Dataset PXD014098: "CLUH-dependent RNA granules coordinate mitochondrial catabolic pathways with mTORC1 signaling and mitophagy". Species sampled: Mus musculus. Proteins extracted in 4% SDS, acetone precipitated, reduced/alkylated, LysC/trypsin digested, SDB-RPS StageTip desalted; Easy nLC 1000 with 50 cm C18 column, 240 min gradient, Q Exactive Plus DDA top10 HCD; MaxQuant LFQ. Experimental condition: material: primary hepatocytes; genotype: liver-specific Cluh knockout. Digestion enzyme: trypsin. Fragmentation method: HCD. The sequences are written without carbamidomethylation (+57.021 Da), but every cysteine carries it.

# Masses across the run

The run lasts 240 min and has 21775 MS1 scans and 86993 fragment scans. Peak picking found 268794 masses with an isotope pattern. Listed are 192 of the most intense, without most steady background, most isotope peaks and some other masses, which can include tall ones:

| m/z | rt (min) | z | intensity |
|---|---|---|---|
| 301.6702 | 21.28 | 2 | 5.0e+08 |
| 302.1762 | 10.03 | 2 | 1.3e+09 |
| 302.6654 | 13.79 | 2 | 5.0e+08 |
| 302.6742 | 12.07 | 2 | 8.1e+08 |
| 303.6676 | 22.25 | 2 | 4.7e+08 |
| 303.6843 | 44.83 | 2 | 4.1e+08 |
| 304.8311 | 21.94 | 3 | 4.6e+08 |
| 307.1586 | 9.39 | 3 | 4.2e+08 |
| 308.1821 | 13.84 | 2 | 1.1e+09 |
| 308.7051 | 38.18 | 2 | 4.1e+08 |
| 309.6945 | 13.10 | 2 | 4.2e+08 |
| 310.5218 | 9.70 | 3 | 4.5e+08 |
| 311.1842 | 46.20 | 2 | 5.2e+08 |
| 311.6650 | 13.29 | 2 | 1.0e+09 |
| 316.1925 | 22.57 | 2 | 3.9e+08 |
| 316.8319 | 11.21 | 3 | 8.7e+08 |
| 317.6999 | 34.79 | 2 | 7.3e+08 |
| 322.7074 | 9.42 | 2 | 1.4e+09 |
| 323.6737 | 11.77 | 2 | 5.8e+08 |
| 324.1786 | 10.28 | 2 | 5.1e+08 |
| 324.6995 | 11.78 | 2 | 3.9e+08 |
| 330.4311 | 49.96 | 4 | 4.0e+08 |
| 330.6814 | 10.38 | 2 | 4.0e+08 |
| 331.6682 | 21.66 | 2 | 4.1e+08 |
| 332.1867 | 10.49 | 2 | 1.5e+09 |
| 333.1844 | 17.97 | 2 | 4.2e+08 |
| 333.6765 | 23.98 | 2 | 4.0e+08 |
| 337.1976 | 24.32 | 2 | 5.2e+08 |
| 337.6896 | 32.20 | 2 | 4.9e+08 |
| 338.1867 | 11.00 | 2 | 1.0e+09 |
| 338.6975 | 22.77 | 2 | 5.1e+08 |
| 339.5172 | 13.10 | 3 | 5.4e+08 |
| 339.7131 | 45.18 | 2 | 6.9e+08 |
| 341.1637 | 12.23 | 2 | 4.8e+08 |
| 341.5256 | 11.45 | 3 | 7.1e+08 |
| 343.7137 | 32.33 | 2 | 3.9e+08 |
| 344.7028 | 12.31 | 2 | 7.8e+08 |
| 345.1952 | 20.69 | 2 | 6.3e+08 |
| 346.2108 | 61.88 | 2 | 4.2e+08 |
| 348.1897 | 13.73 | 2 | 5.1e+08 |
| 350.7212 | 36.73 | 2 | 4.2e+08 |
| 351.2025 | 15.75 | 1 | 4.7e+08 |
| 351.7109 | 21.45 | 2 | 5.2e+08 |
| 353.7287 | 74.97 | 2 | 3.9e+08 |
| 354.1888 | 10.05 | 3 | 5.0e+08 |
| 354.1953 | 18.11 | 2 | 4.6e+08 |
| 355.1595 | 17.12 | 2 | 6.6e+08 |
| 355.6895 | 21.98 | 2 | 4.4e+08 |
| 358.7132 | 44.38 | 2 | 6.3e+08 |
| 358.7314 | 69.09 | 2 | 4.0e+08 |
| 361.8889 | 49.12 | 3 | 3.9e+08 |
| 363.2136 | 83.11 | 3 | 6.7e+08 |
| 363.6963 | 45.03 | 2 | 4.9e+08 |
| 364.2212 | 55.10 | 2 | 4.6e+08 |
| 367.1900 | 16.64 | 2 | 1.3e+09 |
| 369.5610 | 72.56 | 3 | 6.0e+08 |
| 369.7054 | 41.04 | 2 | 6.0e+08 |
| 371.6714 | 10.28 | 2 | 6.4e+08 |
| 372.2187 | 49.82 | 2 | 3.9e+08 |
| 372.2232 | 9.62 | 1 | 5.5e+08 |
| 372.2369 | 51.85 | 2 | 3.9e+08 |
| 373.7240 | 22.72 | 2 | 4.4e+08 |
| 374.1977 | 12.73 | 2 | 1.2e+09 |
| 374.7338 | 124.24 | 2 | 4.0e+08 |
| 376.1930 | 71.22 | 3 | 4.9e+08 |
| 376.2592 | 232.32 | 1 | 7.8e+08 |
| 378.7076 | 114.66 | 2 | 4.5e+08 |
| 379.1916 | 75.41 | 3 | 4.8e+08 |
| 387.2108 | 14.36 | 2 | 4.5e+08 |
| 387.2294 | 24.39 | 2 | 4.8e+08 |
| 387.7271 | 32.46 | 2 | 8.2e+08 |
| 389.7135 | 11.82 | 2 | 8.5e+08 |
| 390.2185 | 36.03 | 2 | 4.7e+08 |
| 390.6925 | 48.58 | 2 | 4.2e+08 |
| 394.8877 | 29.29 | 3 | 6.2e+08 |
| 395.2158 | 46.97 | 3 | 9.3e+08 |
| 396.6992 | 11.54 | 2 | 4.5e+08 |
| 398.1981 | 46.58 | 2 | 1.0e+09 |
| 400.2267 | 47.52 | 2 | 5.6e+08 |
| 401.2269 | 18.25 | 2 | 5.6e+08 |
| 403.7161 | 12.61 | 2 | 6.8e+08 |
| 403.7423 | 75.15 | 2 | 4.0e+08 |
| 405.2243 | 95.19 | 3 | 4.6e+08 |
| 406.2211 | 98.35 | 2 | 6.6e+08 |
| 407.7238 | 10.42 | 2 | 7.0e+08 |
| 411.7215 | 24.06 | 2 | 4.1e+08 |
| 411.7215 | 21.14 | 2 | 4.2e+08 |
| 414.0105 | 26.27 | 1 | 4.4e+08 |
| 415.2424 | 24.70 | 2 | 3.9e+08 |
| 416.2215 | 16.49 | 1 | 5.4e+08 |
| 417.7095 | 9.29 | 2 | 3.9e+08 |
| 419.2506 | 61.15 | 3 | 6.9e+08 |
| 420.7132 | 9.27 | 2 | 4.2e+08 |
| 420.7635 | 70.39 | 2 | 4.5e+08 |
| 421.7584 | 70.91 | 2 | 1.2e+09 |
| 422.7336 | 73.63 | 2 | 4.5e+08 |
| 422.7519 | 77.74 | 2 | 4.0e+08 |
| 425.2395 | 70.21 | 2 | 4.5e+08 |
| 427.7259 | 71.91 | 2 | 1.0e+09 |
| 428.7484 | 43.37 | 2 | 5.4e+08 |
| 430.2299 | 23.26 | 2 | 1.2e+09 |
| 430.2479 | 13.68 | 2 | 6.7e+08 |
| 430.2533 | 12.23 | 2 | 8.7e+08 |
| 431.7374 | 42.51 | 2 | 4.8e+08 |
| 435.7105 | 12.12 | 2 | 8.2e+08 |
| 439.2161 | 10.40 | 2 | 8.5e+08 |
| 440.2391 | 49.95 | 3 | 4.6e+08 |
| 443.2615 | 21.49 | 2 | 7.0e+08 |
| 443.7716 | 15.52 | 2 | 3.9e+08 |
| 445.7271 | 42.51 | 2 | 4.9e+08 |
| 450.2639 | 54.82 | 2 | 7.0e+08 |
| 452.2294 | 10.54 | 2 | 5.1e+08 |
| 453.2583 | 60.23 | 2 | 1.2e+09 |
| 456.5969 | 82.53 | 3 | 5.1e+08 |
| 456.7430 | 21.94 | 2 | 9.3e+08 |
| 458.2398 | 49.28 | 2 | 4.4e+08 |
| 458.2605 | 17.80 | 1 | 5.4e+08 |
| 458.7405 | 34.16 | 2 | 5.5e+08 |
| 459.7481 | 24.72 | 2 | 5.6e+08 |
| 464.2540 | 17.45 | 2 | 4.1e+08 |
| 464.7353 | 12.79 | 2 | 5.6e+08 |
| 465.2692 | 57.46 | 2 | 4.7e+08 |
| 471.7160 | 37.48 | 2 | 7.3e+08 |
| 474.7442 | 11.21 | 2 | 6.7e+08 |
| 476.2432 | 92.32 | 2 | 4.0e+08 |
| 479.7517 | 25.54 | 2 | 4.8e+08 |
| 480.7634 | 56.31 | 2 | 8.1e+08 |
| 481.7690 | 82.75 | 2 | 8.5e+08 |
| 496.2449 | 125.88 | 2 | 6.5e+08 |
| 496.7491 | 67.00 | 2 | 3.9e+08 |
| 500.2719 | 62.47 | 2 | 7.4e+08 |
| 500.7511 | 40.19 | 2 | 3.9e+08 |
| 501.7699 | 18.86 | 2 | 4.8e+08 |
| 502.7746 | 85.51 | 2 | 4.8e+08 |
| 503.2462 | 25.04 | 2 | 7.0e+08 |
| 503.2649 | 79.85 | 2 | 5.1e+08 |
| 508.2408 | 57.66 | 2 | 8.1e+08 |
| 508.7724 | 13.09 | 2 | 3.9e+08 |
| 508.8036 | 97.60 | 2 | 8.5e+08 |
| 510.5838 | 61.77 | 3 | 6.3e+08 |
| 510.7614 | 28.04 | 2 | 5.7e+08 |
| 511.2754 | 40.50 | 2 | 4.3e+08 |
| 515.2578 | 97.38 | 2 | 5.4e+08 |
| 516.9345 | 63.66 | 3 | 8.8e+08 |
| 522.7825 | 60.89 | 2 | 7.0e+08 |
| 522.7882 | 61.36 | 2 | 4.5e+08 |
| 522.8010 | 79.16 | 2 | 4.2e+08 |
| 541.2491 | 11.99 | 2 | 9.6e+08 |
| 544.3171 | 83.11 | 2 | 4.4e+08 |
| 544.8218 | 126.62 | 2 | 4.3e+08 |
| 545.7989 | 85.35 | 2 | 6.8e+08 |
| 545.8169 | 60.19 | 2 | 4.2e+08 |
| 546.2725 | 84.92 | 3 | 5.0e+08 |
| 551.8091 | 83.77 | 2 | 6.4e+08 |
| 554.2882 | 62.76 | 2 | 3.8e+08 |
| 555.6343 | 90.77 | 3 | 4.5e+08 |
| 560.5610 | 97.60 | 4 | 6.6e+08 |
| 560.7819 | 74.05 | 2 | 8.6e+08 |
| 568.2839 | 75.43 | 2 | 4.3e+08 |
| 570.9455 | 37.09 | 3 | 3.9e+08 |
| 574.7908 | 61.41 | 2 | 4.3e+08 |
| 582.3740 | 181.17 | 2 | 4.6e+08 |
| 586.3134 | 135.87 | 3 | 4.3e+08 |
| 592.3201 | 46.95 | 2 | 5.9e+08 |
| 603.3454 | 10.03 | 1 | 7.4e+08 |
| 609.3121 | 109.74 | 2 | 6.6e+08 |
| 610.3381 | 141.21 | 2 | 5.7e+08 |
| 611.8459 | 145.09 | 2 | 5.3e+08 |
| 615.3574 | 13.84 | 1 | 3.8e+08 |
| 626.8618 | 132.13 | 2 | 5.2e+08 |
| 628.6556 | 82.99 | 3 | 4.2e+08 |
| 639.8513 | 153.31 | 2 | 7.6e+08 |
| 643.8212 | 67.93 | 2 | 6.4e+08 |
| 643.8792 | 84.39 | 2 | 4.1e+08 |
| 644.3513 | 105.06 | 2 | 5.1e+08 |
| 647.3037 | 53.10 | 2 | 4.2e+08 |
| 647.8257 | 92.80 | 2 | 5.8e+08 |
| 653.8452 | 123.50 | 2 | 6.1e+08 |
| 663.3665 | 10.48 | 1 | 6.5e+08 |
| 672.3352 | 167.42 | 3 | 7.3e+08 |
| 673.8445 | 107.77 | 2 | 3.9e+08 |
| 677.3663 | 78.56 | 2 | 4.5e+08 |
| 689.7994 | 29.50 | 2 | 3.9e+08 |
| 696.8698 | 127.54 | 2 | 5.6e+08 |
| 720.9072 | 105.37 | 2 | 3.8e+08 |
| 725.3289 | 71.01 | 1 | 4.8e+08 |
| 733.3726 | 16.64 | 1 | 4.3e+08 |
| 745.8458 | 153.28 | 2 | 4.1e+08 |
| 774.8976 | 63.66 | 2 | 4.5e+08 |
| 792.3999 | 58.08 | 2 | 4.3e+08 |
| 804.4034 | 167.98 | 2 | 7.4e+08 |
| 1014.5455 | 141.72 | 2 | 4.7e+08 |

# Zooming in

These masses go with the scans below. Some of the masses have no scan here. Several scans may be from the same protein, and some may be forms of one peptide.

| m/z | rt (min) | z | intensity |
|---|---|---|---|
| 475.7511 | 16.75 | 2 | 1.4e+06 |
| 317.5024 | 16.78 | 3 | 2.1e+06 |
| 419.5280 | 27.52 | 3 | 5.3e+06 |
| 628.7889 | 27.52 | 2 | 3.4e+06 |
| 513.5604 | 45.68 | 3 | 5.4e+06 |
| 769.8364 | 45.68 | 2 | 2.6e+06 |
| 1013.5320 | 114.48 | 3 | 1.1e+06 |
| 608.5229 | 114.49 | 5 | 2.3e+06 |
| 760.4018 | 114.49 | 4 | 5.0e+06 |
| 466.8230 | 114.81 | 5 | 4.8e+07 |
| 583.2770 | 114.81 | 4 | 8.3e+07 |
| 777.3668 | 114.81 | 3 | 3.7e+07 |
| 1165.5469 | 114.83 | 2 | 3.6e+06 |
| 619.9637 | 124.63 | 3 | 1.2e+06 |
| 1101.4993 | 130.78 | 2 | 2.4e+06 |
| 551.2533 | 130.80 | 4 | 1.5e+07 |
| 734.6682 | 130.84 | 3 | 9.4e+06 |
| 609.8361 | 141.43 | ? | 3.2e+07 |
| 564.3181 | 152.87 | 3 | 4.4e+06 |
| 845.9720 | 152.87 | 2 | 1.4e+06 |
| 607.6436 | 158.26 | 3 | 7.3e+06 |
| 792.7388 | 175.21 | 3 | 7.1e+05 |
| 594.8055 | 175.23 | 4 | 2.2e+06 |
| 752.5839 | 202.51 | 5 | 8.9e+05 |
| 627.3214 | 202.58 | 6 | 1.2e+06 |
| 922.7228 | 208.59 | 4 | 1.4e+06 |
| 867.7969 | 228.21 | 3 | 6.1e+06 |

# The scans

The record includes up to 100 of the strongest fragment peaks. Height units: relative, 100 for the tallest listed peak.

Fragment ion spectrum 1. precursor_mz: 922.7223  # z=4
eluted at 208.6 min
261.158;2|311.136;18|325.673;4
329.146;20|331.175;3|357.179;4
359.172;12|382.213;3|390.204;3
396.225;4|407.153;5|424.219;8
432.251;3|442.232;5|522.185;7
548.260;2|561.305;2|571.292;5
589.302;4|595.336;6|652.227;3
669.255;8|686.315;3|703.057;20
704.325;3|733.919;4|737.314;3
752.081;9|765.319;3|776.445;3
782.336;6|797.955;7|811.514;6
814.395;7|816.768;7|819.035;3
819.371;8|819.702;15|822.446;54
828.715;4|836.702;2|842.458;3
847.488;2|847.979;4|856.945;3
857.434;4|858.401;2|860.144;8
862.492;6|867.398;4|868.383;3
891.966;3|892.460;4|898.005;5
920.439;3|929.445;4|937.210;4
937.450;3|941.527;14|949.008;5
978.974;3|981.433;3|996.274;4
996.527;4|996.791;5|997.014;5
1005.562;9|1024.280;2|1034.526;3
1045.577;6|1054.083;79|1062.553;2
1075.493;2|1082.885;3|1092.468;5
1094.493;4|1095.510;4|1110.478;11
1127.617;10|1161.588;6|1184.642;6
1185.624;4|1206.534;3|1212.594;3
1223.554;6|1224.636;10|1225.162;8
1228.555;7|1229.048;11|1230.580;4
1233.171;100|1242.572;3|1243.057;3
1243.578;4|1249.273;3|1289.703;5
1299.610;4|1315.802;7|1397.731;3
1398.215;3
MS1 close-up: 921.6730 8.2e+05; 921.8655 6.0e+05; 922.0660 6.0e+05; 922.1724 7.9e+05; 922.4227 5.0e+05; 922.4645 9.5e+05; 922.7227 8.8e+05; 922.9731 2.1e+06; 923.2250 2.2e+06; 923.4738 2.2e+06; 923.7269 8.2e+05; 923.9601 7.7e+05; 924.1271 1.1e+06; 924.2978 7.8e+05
Sequences that fit:
#1 EAQIFDYNEIPNFPQSTVQGHAGRLVFGLLNGR (99%)
Protein: Purine nucleoside phosphorylase (Pnp, P23492)
Labelled peaks: [(776.445, "y7"), (733.919, "y14²⁺"), (797.955, "y15²⁺"), (847.488, "y16²⁺"), (898.005, "y17²⁺"), (941.527, "y18²⁺"), (1005.562, "y19²⁺"), (1054.083, "y20²⁺"), (703.057, "y20³⁺"), (1127.617, "y21²⁺"), (752.081, "y21³⁺"), (1184.642, "y22²⁺"), (1233.171, "y23²⁺"), (822.446, "y23³⁺"), (1289.703, "y24²⁺"), (860.144, "y24³⁺"), (1082.885, "y29³⁺"), (329.146, "b3"), (442.232, "b4"), (589.302, "b5"), (704.325, "b6"), (867.398, "b7"), (981.433, "b8"), (1110.478, "b9"), (1223.554, "b10"), (1045.577, "y20-NH3²⁺"), (1224.636, "y23-NH3²⁺"), (311.136, "b3-H2O"), (424.219, "b4-H2O"), (571.292, "b5-H2O"), (686.315, "b6-H2O"), (1092.468, "b9-H2O"), (1206.534, "b10-NH3"), (561.305, "a5"), (261.158, "internal IF"), (357.179, "internal NEI"), (359.172, "internal PNF"), (522.185, "internal DYNE")]

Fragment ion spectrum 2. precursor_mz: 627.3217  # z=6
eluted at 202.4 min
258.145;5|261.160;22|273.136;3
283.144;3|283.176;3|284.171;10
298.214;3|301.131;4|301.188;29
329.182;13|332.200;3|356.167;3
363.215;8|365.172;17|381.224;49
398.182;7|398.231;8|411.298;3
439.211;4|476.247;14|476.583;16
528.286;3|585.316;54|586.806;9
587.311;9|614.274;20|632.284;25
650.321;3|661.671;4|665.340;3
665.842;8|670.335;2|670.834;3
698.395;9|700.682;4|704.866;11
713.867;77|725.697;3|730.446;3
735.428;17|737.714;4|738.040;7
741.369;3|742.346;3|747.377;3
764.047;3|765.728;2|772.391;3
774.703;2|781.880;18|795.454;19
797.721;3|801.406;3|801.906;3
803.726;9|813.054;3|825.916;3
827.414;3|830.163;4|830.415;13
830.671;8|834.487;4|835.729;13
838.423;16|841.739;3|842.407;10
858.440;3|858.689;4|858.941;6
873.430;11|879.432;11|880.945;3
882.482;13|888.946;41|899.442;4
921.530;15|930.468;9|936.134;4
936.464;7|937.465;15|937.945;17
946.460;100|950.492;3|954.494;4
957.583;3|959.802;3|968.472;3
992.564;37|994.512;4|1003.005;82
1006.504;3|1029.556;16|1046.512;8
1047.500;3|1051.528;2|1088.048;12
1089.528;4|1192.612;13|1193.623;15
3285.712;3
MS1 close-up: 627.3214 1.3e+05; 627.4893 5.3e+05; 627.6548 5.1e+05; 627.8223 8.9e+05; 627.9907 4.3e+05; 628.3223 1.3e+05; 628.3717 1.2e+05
Sequences that fit:
#1 ASGIIDTLFQDRFFARELHDPHYFSPIGFPHK (90%)
Protein: Clusterin (Clu, Q06890)
Labelled peaks: [(284.171, "y2"), (381.224, "y3"), (528.286, "y4"), (585.316, "y5"), (698.395, "y6"), (795.454, "y7"), (398.231, "y7²⁺"), (882.482, "y8"), (1029.556, "y9"), (1192.612, "y10"), (665.340, "y11²⁺"), (713.867, "y12²⁺"), (476.247, "y12³⁺"), (765.728, "y19³⁺"), (329.182, "b4"), (959.802, "b24³⁺"), (363.215, "y3-H2O"), (704.866, "y12-H2O²⁺"), (301.188, "a4"), (258.145, "internal SGI"), (398.182, "internal PHY"), (439.211, "internal GFPH"), (632.284, "internal PHYFS"), (476.583, "y12³⁺ iso1"), (1193.623, "y10 iso1")]

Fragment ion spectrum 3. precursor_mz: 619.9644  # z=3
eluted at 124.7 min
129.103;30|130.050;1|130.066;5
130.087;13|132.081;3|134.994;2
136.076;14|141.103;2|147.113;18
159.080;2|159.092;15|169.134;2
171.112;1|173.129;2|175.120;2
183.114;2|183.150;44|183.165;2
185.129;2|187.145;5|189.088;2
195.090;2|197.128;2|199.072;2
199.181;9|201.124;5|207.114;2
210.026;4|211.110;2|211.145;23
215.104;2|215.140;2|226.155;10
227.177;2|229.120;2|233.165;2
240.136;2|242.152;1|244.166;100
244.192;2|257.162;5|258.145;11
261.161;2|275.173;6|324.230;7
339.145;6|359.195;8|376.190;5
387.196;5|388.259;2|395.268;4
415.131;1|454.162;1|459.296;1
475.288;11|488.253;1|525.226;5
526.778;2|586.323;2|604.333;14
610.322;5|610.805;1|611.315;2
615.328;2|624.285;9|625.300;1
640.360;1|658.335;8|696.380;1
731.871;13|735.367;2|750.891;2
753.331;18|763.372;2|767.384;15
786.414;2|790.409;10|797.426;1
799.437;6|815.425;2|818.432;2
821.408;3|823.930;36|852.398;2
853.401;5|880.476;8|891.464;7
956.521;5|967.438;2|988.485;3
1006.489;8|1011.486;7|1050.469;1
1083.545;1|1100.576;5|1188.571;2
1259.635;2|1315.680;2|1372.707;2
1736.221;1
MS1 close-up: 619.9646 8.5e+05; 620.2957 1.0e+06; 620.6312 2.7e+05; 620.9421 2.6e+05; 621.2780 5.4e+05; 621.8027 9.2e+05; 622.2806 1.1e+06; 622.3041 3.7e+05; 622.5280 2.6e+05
Sequences that fit:
#1 NSHWVEVDTWESLQK (99%)
Protein: Nicotinamide/nicotinic acid mononucleotide adenylyltransferase 1 (Nmnat1, Q9EPA7)
Labelled peaks: [(147.113, "y1"), (275.173, "y2"), (388.259, "y3"), (475.288, "y4"), (604.333, "y5"), (790.409, "y6"), (891.464, "y7"), (1006.489, "y8"), (339.145, "b3"), (525.226, "b4"), (624.285, "b5"), (753.331, "b6"), (852.398, "b7"), (967.438, "b8"), (129.103, "y1-H2O"), (130.087, "y1-NH3"), (257.162, "y2-H2O"), (258.145, "y2-NH3"), (586.323, "y5-H2O"), (387.196, "y6-NH3²⁺"), (988.485, "y8-H2O"), (658.335, "y11-H2O²⁺"), (1050.469, "b9-H2O"), (159.092, "immonium W")]

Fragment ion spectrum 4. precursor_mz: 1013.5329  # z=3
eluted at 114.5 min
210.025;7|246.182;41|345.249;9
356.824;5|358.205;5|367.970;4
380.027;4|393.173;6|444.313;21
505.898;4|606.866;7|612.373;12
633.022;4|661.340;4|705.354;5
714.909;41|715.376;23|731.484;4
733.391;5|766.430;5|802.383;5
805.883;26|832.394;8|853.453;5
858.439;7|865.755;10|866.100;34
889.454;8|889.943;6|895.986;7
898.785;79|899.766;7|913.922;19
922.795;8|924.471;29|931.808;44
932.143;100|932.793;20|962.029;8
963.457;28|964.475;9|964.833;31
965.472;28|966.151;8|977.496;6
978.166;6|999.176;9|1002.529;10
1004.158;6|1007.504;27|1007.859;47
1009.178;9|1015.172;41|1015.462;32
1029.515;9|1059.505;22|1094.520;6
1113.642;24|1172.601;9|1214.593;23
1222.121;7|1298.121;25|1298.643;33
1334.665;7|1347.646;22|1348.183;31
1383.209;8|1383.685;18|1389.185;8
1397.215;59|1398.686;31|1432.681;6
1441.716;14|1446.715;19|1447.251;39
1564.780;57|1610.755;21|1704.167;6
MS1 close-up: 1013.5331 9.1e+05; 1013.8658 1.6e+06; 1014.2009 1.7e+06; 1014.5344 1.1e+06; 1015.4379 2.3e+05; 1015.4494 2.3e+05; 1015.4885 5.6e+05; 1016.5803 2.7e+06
Sequences that fit:
#1 YYLRVSTVTTHSSDSEVPSRVTEVVVK (90%)
Protein: Clusterin (Clu, Q06890)
Labelled peaks: [(246.182, "y2"), (345.249, "y3"), (444.313, "y4"), (1113.642, "y10"), (606.866, "y11²⁺"), (714.909, "y13²⁺"), (1172.601, "y22²⁺"), (1222.121, "y23²⁺"), (661.340, "b11²⁺"), (1610.755, "b14"), (805.883, "b14²⁺"), (913.922, "b16²⁺"), (963.457, "b17²⁺"), (1298.121, "b23²⁺"), (1347.646, "b24²⁺"), (1397.215, "b25²⁺"), (1446.715, "b26²⁺"), (1348.183, "y25-NH3²⁺"), (1007.504, "precursor-H2O³⁺"), (1007.859, "precursor-NH3³⁺")]

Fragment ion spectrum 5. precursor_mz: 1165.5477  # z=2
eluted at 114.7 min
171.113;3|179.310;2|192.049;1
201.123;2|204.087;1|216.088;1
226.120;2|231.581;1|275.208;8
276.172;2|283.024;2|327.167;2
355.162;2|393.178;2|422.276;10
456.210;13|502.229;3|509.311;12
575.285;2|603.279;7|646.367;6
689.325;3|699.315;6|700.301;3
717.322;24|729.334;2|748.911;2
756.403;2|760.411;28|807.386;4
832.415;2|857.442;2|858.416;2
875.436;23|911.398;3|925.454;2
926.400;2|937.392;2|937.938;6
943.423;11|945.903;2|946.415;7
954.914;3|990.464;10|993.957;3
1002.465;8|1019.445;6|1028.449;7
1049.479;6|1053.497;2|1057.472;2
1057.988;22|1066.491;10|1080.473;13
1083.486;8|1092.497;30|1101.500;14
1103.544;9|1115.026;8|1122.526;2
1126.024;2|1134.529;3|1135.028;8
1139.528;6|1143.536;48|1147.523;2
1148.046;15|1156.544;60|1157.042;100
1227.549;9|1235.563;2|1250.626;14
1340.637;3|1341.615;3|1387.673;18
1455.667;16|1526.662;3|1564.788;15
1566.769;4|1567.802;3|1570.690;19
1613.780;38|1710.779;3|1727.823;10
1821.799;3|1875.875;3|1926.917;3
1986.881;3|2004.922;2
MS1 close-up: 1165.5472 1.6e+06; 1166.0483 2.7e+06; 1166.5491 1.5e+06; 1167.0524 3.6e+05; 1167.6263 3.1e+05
Sequences that fit:
#1 TPQEFNPEHFLDDNHSFKK (99%)
Protein: Cytochrome P450 2F2 (Cyp2f2, P33267)
Labelled peaks: [(275.208, "y2"), (422.276, "y3"), (509.311, "y4"), (646.367, "y5"), (760.411, "y6"), (875.436, "y7"), (990.464, "y8"), (1103.544, "y9"), (1250.626, "y10"), (1387.673, "y11"), (1613.780, "y13"), (807.386, "y13²⁺"), (1727.823, "y14"), (937.938, "y15²⁺"), (1002.465, "y16²⁺"), (1066.491, "y17²⁺"), (1115.026, "y18²⁺"), (327.167, "b3"), (456.210, "b4"), (603.279, "b5"), (717.322, "b6"), (943.423, "b8"), (1080.473, "b9"), (1227.549, "b10"), (1340.637, "b11"), (1455.667, "b12"), (1570.690, "b13"), (1821.799, "b15"), (911.398, "b15²⁺"), (954.914, "b16²⁺"), (1028.449, "b17²⁺"), (1092.497, "b18²⁺"), (857.442, "y7-H2O"), (858.416, "y7-NH3"), (1710.779, "y14-NH3"), (1986.881, "y16-NH3"), (993.957, "y16-NH3²⁺"), (1057.988, "y17-NH3²⁺"), (699.315, "b6-H2O"), (700.301, "b6-NH3"), (926.400, "b8-NH3"), (945.903, "b16-H2O²⁺"), (946.415, "b16-NH3²⁺"), (1019.445, "b17-H2O²⁺"), (1083.486, "b18-H2O²⁺"), (171.113, "a2"), (575.285, "a5"), (689.325, "a6"), (1156.544, "precursor-H2O²⁺"), (1157.042, "precursor-NH3²⁺"), (226.120, "internal PQ"), (276.172, "internal FK"), (355.162, "internal PQE"), (502.229, "internal PQEF")]

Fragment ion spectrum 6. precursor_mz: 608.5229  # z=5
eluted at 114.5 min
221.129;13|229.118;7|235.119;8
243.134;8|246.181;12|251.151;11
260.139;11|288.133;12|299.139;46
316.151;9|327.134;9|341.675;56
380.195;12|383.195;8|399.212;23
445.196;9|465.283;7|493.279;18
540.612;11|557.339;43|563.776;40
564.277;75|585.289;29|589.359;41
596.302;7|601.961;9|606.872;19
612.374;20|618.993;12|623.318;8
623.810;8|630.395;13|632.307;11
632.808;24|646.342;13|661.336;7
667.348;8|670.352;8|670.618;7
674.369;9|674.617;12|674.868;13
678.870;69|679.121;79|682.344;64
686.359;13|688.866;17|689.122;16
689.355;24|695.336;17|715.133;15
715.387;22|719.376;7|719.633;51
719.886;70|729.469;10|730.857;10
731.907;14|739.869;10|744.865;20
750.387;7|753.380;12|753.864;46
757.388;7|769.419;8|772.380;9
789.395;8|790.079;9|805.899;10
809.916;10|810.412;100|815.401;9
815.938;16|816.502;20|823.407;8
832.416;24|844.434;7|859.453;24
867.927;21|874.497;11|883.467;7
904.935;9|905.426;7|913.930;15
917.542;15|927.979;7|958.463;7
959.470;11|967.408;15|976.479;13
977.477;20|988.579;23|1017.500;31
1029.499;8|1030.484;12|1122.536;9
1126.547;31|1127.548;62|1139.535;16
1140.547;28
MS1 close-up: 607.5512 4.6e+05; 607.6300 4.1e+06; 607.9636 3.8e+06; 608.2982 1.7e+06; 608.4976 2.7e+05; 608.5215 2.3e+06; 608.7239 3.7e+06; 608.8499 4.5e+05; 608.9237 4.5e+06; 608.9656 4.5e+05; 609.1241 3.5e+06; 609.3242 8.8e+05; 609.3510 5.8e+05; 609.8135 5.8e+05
Same neutral mass as scan 4, at another charge and at about the same time. Shared peaks include that scan's b11²⁺, b14²⁺, b16²⁺, y2 and y11²⁺.
Sequences that fit:
#1 YYLRVSTVTTHSSDSEVPSRVTEVVVK (90%)
Protein: Clusterin (Clu, Q06890)
Labelled peaks: [(246.181, "y2"), (557.339, "y10²⁺"), (606.872, "y11²⁺"), (815.938, "y15²⁺"), (859.453, "y16²⁺"), (927.979, "y17²⁺"), (618.993, "y17³⁺"), (686.359, "y19³⁺"), (719.376, "y20³⁺"), (327.134, "b2"), (883.467, "b7"), (661.336, "b11²⁺"), (805.899, "b14²⁺"), (913.930, "b16²⁺"), (383.195, "b6-NH3²⁺"), (739.869, "b13-NH3²⁺"), (904.935, "b16-H2O²⁺"), (905.426, "b16-NH3²⁺"), (299.139, "a2")]

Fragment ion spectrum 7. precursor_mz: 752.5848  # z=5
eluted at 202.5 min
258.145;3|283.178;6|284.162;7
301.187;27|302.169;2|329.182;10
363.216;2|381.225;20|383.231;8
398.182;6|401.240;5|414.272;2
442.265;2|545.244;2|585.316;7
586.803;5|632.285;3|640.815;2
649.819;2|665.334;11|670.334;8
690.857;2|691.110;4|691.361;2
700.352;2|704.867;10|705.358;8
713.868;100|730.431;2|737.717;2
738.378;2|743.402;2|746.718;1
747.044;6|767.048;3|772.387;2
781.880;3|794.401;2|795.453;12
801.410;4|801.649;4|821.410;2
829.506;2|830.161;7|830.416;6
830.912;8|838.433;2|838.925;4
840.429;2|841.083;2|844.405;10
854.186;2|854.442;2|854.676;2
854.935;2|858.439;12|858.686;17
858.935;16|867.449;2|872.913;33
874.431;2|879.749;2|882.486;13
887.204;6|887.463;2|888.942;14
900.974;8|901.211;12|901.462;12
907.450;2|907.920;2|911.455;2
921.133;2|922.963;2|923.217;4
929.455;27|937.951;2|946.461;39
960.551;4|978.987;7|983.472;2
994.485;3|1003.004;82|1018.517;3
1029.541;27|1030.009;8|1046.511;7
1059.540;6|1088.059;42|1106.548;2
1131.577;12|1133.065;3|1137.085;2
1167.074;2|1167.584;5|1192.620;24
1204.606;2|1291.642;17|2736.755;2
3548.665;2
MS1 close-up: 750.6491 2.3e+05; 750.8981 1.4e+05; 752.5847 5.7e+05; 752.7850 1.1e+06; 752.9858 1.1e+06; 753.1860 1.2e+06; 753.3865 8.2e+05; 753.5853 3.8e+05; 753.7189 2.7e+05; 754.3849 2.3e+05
The same neutral mass as scan 2, in a different charge state and at about the same time. Shared peaks include scan 2's y3, y5, y7, y8, y9, y10, y11²⁺ and y12²⁺.
Sequences that fit:
#1 ASGIIDTLFQDRFFARELHDPHYFSPIGFPHK (90%)
Protein: Clusterin (Clu, Q06890)
Labelled peaks: [(381.225, "y3"), (585.316, "y5"), (795.453, "y7"), (882.486, "y8"), (1029.541, "y9"), (1192.620, "y10"), (665.334, "y11²⁺"), (713.868, "y12²⁺"), (1106.548, "y27³⁺"), (738.378, "y31⁵⁺"), (329.182, "b4"), (442.265, "b5"), (363.216, "y3-H2O"), (704.867, "y12-H2O²⁺"), (705.358, "y12-NH3²⁺"), (830.912, "y14-H2O²⁺"), (1030.009, "y17-H2O²⁺"), (301.187, "a4"), (414.272, "a5"), (258.145, "internal SGI"), (398.182, "internal PHY"), (632.285, "internal PHYFS")]

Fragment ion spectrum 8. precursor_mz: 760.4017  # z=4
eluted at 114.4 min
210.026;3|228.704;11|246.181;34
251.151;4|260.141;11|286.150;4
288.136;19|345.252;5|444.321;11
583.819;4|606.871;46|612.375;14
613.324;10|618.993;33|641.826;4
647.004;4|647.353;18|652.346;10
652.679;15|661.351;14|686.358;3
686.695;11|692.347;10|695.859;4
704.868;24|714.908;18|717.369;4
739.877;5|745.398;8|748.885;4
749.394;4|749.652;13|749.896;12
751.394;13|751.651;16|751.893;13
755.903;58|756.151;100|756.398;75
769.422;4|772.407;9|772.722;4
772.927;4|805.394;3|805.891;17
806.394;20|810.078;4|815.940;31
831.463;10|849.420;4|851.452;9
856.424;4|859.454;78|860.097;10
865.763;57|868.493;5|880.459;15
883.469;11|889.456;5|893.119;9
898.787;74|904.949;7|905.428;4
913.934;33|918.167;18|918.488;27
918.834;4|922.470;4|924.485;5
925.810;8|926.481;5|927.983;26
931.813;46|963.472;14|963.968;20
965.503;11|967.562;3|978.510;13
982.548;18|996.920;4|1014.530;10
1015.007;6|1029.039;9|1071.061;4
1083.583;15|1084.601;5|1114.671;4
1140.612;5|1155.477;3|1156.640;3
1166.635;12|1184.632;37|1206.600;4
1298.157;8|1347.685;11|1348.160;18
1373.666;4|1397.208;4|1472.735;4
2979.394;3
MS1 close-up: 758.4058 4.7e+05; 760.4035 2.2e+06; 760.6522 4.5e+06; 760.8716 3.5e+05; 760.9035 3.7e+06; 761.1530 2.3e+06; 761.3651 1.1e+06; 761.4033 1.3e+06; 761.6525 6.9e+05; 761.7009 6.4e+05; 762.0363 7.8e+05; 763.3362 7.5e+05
Same neutral mass as scan 6, in a different charge state and at about the same time. Recurring here: that scan's b16²⁺, y2, y11²⁺, y15²⁺, y16²⁺, y17²⁺, y17³⁺ and y19³⁺.
Sequences that fit:
#1 YYLRVSTVTTHSSDSEVPSRVTEVVVK (99%)
Protein: Clusterin (Clu, Q06890)
Labelled peaks: [(246.181, "y2"), (345.252, "y3"), (444.321, "y4"), (606.871, "y11²⁺"), (714.908, "y13²⁺"), (815.940, "y15²⁺"), (859.454, "y16²⁺"), (927.983, "y17²⁺"), (618.993, "y17³⁺"), (978.510, "y18²⁺"), (652.679, "y18³⁺"), (1029.039, "y19²⁺"), (686.358, "y19³⁺"), (883.469, "b7"), (982.548, "b8"), (1083.583, "b9"), (1184.632, "b10"), (661.351, "b11²⁺"), (704.868, "b12²⁺"), (805.891, "b14²⁺"), (849.420, "b15²⁺"), (913.934, "b16²⁺"), (963.472, "b17²⁺"), (1298.157, "b23²⁺"), (865.763, "b23³⁺"), (1347.685, "b24²⁺"), (898.787, "b24³⁺"), (1397.208, "b25²⁺"), (931.813, "b25³⁺"), (965.503, "b8-NH3"), (1166.635, "b10-H2O"), (583.819, "b10-H2O²⁺"), (652.346, "b11-H2O²⁺"), (695.859, "b12-H2O²⁺"), (739.877, "b13-NH3²⁺"), (905.428, "b16-NH3²⁺"), (1156.640, "a10"), (755.903, "precursor-H2O⁴⁺"), (756.151, "precursor-NH3⁴⁺"), (756.398, "precursor-NH3⁴⁺ iso1"), (806.394, "b14²⁺ iso1"), (963.968, "b17²⁺ iso1")]

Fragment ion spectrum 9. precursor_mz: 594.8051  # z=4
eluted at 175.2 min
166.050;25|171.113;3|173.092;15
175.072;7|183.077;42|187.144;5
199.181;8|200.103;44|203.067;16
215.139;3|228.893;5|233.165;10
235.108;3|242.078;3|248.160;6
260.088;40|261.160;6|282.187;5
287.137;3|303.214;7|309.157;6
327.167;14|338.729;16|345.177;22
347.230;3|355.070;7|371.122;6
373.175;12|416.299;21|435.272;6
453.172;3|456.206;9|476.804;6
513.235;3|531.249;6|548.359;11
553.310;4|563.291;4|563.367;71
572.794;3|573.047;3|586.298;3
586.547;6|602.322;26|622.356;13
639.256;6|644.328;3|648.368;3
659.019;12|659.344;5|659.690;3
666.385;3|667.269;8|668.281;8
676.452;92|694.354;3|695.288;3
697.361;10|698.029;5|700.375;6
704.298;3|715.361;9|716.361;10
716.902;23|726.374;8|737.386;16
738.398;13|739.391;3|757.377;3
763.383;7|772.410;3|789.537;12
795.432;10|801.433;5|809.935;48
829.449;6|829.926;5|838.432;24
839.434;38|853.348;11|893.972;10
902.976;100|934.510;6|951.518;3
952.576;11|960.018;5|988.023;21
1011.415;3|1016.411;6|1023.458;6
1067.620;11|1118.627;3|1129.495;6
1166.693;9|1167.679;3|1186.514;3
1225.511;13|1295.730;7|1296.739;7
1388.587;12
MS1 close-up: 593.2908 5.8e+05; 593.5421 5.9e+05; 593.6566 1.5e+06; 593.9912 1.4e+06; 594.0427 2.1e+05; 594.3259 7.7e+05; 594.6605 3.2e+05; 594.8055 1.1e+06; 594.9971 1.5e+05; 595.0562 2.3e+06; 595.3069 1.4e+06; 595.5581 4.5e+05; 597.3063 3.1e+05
Sequences that fit:
#1 AQSDGIWGEHEVDYILFLRK (99%)
Protein: Isopentenyl-diphosphate Delta-isomerase 1 (Idi1, P58044)
Labelled peaks: [(303.214, "y2"), (416.299, "y3"), (563.367, "y4"), (282.187, "y4²⁺"), (676.452, "y5"), (338.729, "y5²⁺"), (789.537, "y6"), (476.804, "y7²⁺"), (1067.620, "y8"), (1166.693, "y9"), (1295.730, "y10"), (648.368, "y10²⁺"), (716.902, "y11²⁺"), (809.935, "y13²⁺"), (902.976, "y14²⁺"), (602.322, "y14³⁺"), (988.023, "y16²⁺"), (659.019, "y16³⁺"), (697.361, "y17³⁺"), (726.374, "y18³⁺"), (200.103, "b2"), (287.137, "b3"), (772.410, "y12-H2O²⁺"), (893.972, "y14-H2O²⁺"), (183.077, "b2-NH3"), (704.298, "b13-NH3²⁺"), (171.113, "internal GI"), (175.072, "internal SD-CO"), (203.067, "internal SD"), (233.165, "internal LF-CO"), (242.078, "internal SDG-H2O"), (260.088, "internal SDG"), (261.160, "internal LF"), (373.175, "internal SDGI"), (453.172, "internal GEHE"), (1296.739, "y10 iso1")]

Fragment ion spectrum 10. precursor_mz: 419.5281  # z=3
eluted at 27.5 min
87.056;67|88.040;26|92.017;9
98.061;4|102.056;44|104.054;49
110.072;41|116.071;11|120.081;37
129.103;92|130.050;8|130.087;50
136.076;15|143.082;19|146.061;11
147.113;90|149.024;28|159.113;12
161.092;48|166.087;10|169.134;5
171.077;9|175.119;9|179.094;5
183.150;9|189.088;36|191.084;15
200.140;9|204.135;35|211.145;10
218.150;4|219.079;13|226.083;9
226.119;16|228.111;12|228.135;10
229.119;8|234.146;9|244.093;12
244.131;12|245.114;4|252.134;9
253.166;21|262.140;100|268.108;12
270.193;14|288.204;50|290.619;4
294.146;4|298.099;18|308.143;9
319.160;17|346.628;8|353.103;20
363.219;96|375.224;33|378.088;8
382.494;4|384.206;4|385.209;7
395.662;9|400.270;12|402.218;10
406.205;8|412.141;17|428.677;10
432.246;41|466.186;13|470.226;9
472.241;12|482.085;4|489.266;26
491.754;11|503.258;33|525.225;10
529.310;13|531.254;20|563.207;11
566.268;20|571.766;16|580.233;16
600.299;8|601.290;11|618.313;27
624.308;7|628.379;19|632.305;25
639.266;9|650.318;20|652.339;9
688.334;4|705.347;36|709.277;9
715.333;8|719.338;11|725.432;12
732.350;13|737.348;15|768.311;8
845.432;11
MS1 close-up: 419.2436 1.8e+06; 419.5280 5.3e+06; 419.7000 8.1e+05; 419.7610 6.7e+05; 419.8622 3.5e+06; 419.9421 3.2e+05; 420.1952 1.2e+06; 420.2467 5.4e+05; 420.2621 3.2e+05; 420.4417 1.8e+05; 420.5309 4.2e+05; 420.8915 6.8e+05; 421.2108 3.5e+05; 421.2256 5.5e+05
Sequences that fit:
#1 NCHLNENIDK (99%)
Protein: Isopentenyl-diphosphate Delta-isomerase 1 (Idi1, P58044)
Labelled peaks: [(147.113, "y1"), (262.140, "y2"), (375.224, "y3"), (489.266, "y4"), (618.313, "y5"), (732.350, "y6"), (845.432, "y7"), (491.754, "y8²⁺"), (571.766, "y9²⁺"), (412.141, "b3"), (525.225, "b4"), (639.266, "b5"), (768.311, "b6"), (129.103, "y1-H2O"), (130.087, "y1-NH3"), (244.131, "y2-H2O"), (245.114, "y2-NH3"), (472.241, "y4-NH3"), (600.299, "y5-H2O"), (601.290, "y5-NH3"), (715.333, "y6-NH3"), (87.056, "a1"), (88.040, "immonium D"), (102.056, "immonium E"), (110.072, "immonium H")]

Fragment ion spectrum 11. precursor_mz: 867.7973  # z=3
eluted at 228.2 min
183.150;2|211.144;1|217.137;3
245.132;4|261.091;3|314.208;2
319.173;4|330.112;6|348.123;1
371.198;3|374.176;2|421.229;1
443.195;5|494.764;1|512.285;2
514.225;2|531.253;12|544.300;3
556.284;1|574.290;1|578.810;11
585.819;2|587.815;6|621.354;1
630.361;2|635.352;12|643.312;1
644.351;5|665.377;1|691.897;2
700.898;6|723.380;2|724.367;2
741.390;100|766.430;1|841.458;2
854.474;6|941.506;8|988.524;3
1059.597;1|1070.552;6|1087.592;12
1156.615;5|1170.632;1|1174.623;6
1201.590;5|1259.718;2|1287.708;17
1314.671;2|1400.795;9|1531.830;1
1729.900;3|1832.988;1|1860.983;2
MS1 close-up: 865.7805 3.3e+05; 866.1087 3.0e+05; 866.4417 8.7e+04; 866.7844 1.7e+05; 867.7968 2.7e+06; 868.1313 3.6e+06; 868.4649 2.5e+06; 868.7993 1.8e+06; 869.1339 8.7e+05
Sequences that fit:
#1 AAAQTLERFVSILMESIPLPDRGS (99%)
Protein: Purine nucleoside phosphorylase (Pnp, P23492)
Labelled peaks: [(319.173, "y3"), (531.253, "y5"), (741.390, "y7"), (371.198, "y7²⁺"), (854.474, "y8"), (941.506, "y9"), (1070.552, "y10"), (1201.590, "y11"), (1314.671, "y12"), (841.458, "b8"), (421.229, "b8²⁺"), (988.524, "b9"), (494.764, "b9²⁺"), (1087.592, "b10"), (544.300, "b10²⁺"), (1174.623, "b11"), (587.815, "b11²⁺"), (1287.708, "b12"), (644.351, "b12²⁺"), (1400.795, "b13"), (700.898, "b13²⁺"), (1531.830, "b14"), (1860.983, "b17"), (514.225, "y5-NH3"), (723.380, "y7-H2O"), (724.367, "y7-NH3"), (1156.615, "b11-H2O"), (578.810, "b11-H2O²⁺"), (635.352, "b12-H2O²⁺"), (691.897, "b13-H2O²⁺"), (1729.900, "b16-H2O"), (1059.597, "a10"), (1259.718, "a12"), (1832.988, "a17"), (183.150, "internal IP-CO"), (211.144, "internal IP"), (217.137, "internal LM-CO"), (245.132, "internal LM"), (261.091, "internal ME"), (314.208, "internal SIL"), (330.112, "internal MES-H2O"), (348.123, "internal MES"), (374.176, "internal LME")]

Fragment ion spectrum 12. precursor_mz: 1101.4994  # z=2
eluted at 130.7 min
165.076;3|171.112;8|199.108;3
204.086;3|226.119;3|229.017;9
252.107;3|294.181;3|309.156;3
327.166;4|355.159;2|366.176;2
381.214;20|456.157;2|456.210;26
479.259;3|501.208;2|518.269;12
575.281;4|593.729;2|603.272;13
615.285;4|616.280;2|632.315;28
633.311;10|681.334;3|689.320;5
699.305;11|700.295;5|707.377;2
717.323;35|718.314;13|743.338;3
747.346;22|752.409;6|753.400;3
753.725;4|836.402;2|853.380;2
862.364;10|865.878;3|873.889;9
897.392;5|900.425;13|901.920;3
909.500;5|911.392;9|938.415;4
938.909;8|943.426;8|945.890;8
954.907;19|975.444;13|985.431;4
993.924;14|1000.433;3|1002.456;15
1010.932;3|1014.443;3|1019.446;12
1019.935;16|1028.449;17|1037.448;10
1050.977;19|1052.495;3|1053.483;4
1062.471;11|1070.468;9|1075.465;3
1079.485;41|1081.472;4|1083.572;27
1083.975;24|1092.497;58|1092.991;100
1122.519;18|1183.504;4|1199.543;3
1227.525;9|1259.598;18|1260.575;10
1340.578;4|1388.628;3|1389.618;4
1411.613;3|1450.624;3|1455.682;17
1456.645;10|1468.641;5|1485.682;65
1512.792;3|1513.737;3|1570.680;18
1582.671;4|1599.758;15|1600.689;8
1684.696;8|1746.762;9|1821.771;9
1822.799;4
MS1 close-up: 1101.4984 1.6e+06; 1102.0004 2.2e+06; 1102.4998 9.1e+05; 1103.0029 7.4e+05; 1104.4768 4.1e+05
Compared with scan 5, the neutral mass is about 128.10 Da lighter. The peaks in common include that scan's b8, b10, b12, b13, b15, b15²⁺, b16²⁺ and b17²⁺. Moved by the same mass: scan 5's y3 to 294.181 (y2 here), y4 to 381.214 (y3 here), y5 to 518.269 (y4 here), y6 to 632.315 (y5 here), y7 to 747.346 (y6 here).
Sequences that fit:
#1 TPQEFNPEHFLDDNHSFK (99%)
Protein: Cytochrome P450 2F2 (Cyp2f2, P33267)
Labelled peaks: [(294.181, "y2"), (381.214, "y3"), (518.269, "y4"), (632.315, "y5"), (747.346, "y6"), (862.364, "y7"), (975.444, "y8"), (1122.519, "y9"), (1259.598, "y10"), (1388.628, "y11"), (1485.682, "y12"), (743.338, "y12²⁺"), (1746.762, "y14"), (873.889, "y14²⁺"), (938.415, "y15²⁺"), (1002.456, "y16²⁺"), (1050.977, "y17²⁺"), (199.108, "b2"), (327.166, "b3"), (456.210, "b4"), (603.272, "b5"), (717.323, "b6"), (943.426, "b8"), (1227.525, "b10"), (1455.682, "b12"), (1570.680, "b13"), (1684.696, "b14"), (1821.771, "b15"), (911.392, "b15²⁺"), (954.907, "b16²⁺"), (1028.449, "b17²⁺"), (615.285, "y5-NH3"), (1468.641, "y12-NH3"), (1582.671, "y13-NH3"), (993.924, "y16-NH3²⁺"), (309.156, "b3-H2O"), (699.305, "b6-H2O"), (700.295, "b6-NH3"), (1062.471, "b9-H2O"), (945.890, "b16-H2O²⁺"), (1019.446, "b17-H2O²⁺"), (1019.935, "b17-NH3²⁺"), (171.112, "a2"), (575.281, "a5"), (689.320, "a6"), (1199.543, "a10"), (1092.497, "precursor-H2O²⁺"), (1092.991, "precursor-NH3²⁺"), (226.119, "internal PQ"), (252.107, "internal NH"), (355.159, "internal PQE"), (938.909, "y15²⁺ iso1")]

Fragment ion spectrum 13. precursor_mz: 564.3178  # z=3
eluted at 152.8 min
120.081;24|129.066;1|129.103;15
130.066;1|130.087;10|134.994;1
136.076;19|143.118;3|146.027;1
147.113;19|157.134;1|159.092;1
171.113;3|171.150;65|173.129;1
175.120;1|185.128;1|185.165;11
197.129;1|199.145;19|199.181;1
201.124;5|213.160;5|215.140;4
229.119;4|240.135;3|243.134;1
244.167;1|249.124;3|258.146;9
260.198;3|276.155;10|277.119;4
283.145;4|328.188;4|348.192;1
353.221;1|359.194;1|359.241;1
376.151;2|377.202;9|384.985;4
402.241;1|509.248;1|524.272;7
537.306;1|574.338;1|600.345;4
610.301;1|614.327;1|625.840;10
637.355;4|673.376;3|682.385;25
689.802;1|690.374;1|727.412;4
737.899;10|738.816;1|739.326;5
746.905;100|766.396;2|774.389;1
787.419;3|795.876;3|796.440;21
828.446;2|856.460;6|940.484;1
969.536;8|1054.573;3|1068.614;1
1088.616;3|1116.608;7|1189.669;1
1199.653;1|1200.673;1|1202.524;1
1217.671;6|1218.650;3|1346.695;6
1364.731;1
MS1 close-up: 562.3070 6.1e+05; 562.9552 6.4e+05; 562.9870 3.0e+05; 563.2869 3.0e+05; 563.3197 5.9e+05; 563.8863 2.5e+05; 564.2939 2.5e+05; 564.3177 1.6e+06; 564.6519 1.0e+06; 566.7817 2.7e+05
Sequences that fit:
#1 VVEISRLQEIFTEK (99%)
Protein: Syntaxin-18 (Stx18, Q8VDS8)
Labelled peaks: [(147.113, "y1"), (276.155, "y2"), (377.202, "y3"), (524.272, "y4"), (637.355, "y5"), (766.396, "y6"), (625.840, "y10²⁺"), (682.385, "y11²⁺"), (746.905, "y12²⁺"), (796.440, "y13²⁺"), (199.145, "b2"), (328.188, "b3"), (129.103, "y1-H2O"), (130.087, "y1-NH3"), (258.146, "y2-H2O"), (130.066, "y2-NH3²⁺"), (359.194, "y3-H2O"), (673.376, "y11-H2O²⁺"), (737.899, "y12-H2O²⁺"), (171.150, "a2"), (173.129, "internal IS-CO"), (201.124, "internal IS"), (215.140, "internal EI-CO"), (229.119, "internal VE"), (243.134, "internal EI"), (249.124, "internal FT"), (120.081, "immonium F")]

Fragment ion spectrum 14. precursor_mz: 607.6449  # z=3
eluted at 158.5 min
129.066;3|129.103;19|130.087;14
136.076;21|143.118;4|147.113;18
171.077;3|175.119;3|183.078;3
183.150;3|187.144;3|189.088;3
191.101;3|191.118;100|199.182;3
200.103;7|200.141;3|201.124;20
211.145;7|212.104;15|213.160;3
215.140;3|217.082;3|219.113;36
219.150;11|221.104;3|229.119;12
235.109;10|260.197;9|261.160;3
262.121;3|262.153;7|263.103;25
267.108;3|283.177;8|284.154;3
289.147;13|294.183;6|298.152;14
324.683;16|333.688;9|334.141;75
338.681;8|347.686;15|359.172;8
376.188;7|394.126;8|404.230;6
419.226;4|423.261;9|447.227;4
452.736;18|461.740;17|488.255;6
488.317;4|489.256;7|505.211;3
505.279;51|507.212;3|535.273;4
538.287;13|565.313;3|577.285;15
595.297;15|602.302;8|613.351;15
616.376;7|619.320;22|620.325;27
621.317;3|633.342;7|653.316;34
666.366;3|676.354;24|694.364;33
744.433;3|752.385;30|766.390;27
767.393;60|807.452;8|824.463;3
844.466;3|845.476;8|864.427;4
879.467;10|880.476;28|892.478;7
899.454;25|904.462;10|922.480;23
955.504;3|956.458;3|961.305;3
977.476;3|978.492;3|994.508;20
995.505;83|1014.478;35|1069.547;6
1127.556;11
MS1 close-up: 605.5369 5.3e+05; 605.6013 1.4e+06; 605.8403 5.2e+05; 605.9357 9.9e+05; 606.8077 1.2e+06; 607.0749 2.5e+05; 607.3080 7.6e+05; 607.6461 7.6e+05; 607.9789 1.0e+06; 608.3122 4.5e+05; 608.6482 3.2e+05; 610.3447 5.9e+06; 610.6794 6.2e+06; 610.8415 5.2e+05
Sequences that fit:
#1 EHRTAVLDFVDDYLK (99%)
Protein: Syntaxin-18 (Stx18, Q8VDS8)
Labelled peaks: [(147.113, "y1"), (260.197, "y2"), (423.261, "y3"), (538.287, "y4"), (653.316, "y5"), (752.385, "y6"), (899.454, "y7"), (1014.478, "y8"), (1127.556, "y9"), (267.108, "b2"), (595.297, "b5"), (298.152, "b5²⁺"), (694.364, "b6"), (347.686, "b6²⁺"), (807.452, "b7"), (404.230, "b7²⁺"), (922.480, "b8"), (461.740, "b8²⁺"), (1069.547, "b9"), (535.273, "b9²⁺"), (129.103, "y1-H2O"), (130.087, "y1-NH3"), (577.285, "b5-H2O"), (289.147, "b5-H2O²⁺"), (676.354, "b6-H2O"), (338.681, "b6-H2O²⁺"), (904.462, "b8-H2O"), (452.736, "b8-H2O²⁺"), (666.366, "a6"), (376.188, "internal LDF"), (394.126, "internal DDY"), (507.212, "internal DDYL"), (136.076, "immonium Y")]
Probable second peptide in the scan: AFDLFNPNFK, charge 2, m/z 606.81; its peaks: b2 219.113, y2 294.183, b3 334.141, b4 447.227, y4 505.279, y5 619.320, y6 766.390, y8 994.508

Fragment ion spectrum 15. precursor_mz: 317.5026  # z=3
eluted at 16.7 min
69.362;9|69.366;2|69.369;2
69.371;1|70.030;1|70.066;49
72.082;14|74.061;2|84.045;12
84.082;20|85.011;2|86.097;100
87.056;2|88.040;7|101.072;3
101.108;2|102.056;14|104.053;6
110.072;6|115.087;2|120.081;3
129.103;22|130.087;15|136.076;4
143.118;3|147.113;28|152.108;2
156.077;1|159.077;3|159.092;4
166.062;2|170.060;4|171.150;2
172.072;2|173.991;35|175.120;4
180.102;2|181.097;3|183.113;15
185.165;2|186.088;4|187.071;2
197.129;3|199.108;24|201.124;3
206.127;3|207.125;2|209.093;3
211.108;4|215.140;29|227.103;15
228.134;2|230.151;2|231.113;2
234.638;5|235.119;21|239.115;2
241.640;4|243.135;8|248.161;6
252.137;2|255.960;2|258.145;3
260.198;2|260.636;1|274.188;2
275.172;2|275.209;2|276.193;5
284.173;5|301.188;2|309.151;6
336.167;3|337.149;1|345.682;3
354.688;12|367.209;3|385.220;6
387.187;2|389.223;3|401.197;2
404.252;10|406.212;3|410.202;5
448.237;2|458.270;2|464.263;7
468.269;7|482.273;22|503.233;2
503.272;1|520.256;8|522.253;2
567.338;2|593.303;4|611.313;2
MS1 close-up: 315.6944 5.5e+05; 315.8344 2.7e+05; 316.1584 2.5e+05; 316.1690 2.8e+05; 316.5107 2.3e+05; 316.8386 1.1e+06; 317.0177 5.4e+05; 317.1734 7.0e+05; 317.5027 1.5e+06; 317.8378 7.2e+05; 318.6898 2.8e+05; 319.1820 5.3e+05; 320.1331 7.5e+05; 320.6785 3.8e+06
Sequences that fit:
#1 LEPEPHTK (99%)
Protein: Syntaxin-18 (Stx18, Q8VDS8)
Labelled peaks: [(147.113, "y1"), (74.061, "y1²⁺"), (248.161, "y2"), (385.220, "y3"), (482.273, "y4"), (241.640, "y4²⁺"), (611.313, "y5"), (354.688, "y6²⁺"), (243.135, "b2"), (129.103, "y1-H2O"), (130.087, "y1-NH3"), (230.151, "y2-H2O"), (367.209, "y3-H2O"), (464.263, "y4-H2O"), (593.303, "y5-H2O"), (345.682, "y6-H2O²⁺"), (410.202, "y7-H2O²⁺"), (215.140, "a2"), (199.108, "internal EP-CO"), (207.125, "internal PH-CO"), (209.093, "internal EP-H2O"), (227.103, "internal EP"), (235.119, "internal PH"), (239.115, "internal HT"), (336.167, "internal PHT"), (70.066, "immonium P"), (84.045, "immonium E-H2O"), (84.082, "immonium K-NH3"), (86.097, "immonium L/I"), (101.108, "immonium K"), (102.056, "immonium E"), (110.072, "immonium H")]

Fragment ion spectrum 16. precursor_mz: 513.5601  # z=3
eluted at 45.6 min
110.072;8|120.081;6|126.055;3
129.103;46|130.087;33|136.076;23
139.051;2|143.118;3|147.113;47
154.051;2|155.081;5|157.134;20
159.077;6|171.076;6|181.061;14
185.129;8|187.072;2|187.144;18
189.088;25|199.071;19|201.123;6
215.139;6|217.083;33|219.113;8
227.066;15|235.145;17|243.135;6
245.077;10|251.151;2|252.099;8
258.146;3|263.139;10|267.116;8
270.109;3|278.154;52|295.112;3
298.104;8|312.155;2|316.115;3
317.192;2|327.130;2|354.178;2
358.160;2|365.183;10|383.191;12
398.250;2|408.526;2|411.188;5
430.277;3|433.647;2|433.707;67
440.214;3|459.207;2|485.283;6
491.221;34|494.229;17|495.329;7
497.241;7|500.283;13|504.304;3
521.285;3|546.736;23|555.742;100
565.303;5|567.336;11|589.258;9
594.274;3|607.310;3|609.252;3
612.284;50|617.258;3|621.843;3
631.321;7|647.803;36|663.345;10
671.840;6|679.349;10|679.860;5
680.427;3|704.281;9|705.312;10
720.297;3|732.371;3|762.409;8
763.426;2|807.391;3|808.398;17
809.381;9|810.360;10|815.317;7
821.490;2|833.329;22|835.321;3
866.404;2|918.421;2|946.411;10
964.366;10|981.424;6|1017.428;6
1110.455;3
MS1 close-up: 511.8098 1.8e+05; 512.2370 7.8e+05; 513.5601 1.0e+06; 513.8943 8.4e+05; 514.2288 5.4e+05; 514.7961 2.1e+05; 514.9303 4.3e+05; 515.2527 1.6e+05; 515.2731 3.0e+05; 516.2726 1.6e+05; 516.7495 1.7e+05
Sequences that fit:
#1 EDALEDTRDSEMK (99%)
Protein: Clusterin (Clu, Q06890)
Labelled peaks: [(147.113, "y1"), (278.154, "y2"), (494.229, "y4"), (609.252, "y5"), (866.404, "y7"), (433.707, "y7²⁺"), (981.424, "y8"), (491.221, "y8²⁺"), (555.742, "y9²⁺"), (612.284, "y10²⁺"), (408.526, "y10³⁺"), (647.803, "y11²⁺"), (705.312, "y12²⁺"), (245.077, "b2"), (316.115, "b3"), (129.103, "y1-H2O"), (130.087, "y1-NH3"), (546.736, "y9-H2O²⁺"), (227.066, "b2-H2O"), (298.104, "b3-H2O"), (411.188, "b4-H2O"), (217.083, "a2"), (157.134, "internal AL-CO"), (159.077, "internal DA-CO"), (185.129, "internal AL"), (187.072, "internal DA"), (215.139, "internal LE-CO"), (243.135, "internal LE"), (358.160, "internal LED"), (459.207, "internal LEDT")]

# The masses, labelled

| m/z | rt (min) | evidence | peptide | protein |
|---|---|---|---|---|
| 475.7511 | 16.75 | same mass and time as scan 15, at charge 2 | LEPEPHTK | Stx18 |
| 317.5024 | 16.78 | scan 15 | LEPEPHTK | Stx18 |
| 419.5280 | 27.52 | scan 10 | NCHLNENIDK | Idi1 |
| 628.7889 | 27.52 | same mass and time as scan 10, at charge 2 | NCHLNENIDK | Idi1 |
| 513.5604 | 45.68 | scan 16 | EDALEDTRDSEMK | Clu |
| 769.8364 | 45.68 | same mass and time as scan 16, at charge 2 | EDALEDTRDSEMK | Clu |
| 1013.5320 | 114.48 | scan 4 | YYLRVSTVTTHSSDSEVPSRVTEVVVK | Clu |
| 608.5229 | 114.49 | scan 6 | YYLRVSTVTTHSSDSEVPSRVTEVVVK | Clu |
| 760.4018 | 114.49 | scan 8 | YYLRVSTVTTHSSDSEVPSRVTEVVVK | Clu |
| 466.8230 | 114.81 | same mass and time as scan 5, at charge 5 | TPQEFNPEHFLDDNHSFKK | Cyp2f2 |
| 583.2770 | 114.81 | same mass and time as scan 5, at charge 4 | TPQEFNPEHFLDDNHSFKK | Cyp2f2 |
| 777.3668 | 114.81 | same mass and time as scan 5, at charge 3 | TPQEFNPEHFLDDNHSFKK | Cyp2f2 |
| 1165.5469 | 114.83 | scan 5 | TPQEFNPEHFLDDNHSFKK | Cyp2f2 |
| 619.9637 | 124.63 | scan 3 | NSHWVEVDTWESLQK | Nmnat1 |
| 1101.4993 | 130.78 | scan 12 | TPQEFNPEHFLDDNHSFK | Cyp2f2 |
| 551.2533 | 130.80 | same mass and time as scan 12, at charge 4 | TPQEFNPEHFLDDNHSFK | Cyp2f2 |
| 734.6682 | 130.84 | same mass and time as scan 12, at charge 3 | TPQEFNPEHFLDDNHSFK | Cyp2f2 |
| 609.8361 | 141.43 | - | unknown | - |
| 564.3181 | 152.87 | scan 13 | VVEISRLQEIFTEK | Stx18 |
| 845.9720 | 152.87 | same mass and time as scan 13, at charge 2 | VVEISRLQEIFTEK | Stx18 |
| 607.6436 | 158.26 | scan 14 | EHRTAVLDFVDDYLK | Stx18 |
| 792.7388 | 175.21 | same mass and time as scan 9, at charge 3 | AQSDGIWGEHEVDYILFLRK | Idi1 |
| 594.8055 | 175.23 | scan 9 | AQSDGIWGEHEVDYILFLRK | Idi1 |
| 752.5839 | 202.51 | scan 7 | ASGIIDTLFQDRFFARELHDPHYFSPIGFPHK | Clu |
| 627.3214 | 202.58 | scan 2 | ASGIIDTLFQDRFFARELHDPHYFSPIGFPHK | Clu |
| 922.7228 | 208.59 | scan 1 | EAQIFDYNEIPNFPQSTVQGHAGRLVFGLLNGR | Pnp |
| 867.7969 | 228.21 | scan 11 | AAAQTLERFVSILMESIPLPDRGS | Pnp |

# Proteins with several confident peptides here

- Scans 1 and 11: 2 peptides of Purine nucleoside phosphorylase (Pnp, P23492). These scans cover residues 44-76 and 266-289 of its 289 residues.
- Scans 2, 4, 6, 7, 8 and 16: 3 peptides of Clusterin (Clu, Q06890). These scans cover residues 81-93, 182-213 and 381-407 of its 448 residues.
- Scans 5 and 12: 2 peptides of Cytochrome P450 2F2 (Cyp2f2, P33267). These scans cover residues 404-422 of its 491 residues.
- Scans 9 and 10: 2 peptides of Isopentenyl-diphosphate Delta-isomerase 1 (Idi1, P58044). These scans cover residues 38-47 and 138-157 of its 227 residues.
- Scans 13, 14 and 15: 3 peptides of Syntaxin-18 (Stx18, Q8VDS8). These scans cover residues 129-143, 169-176 and 259-272 of its 334 residues.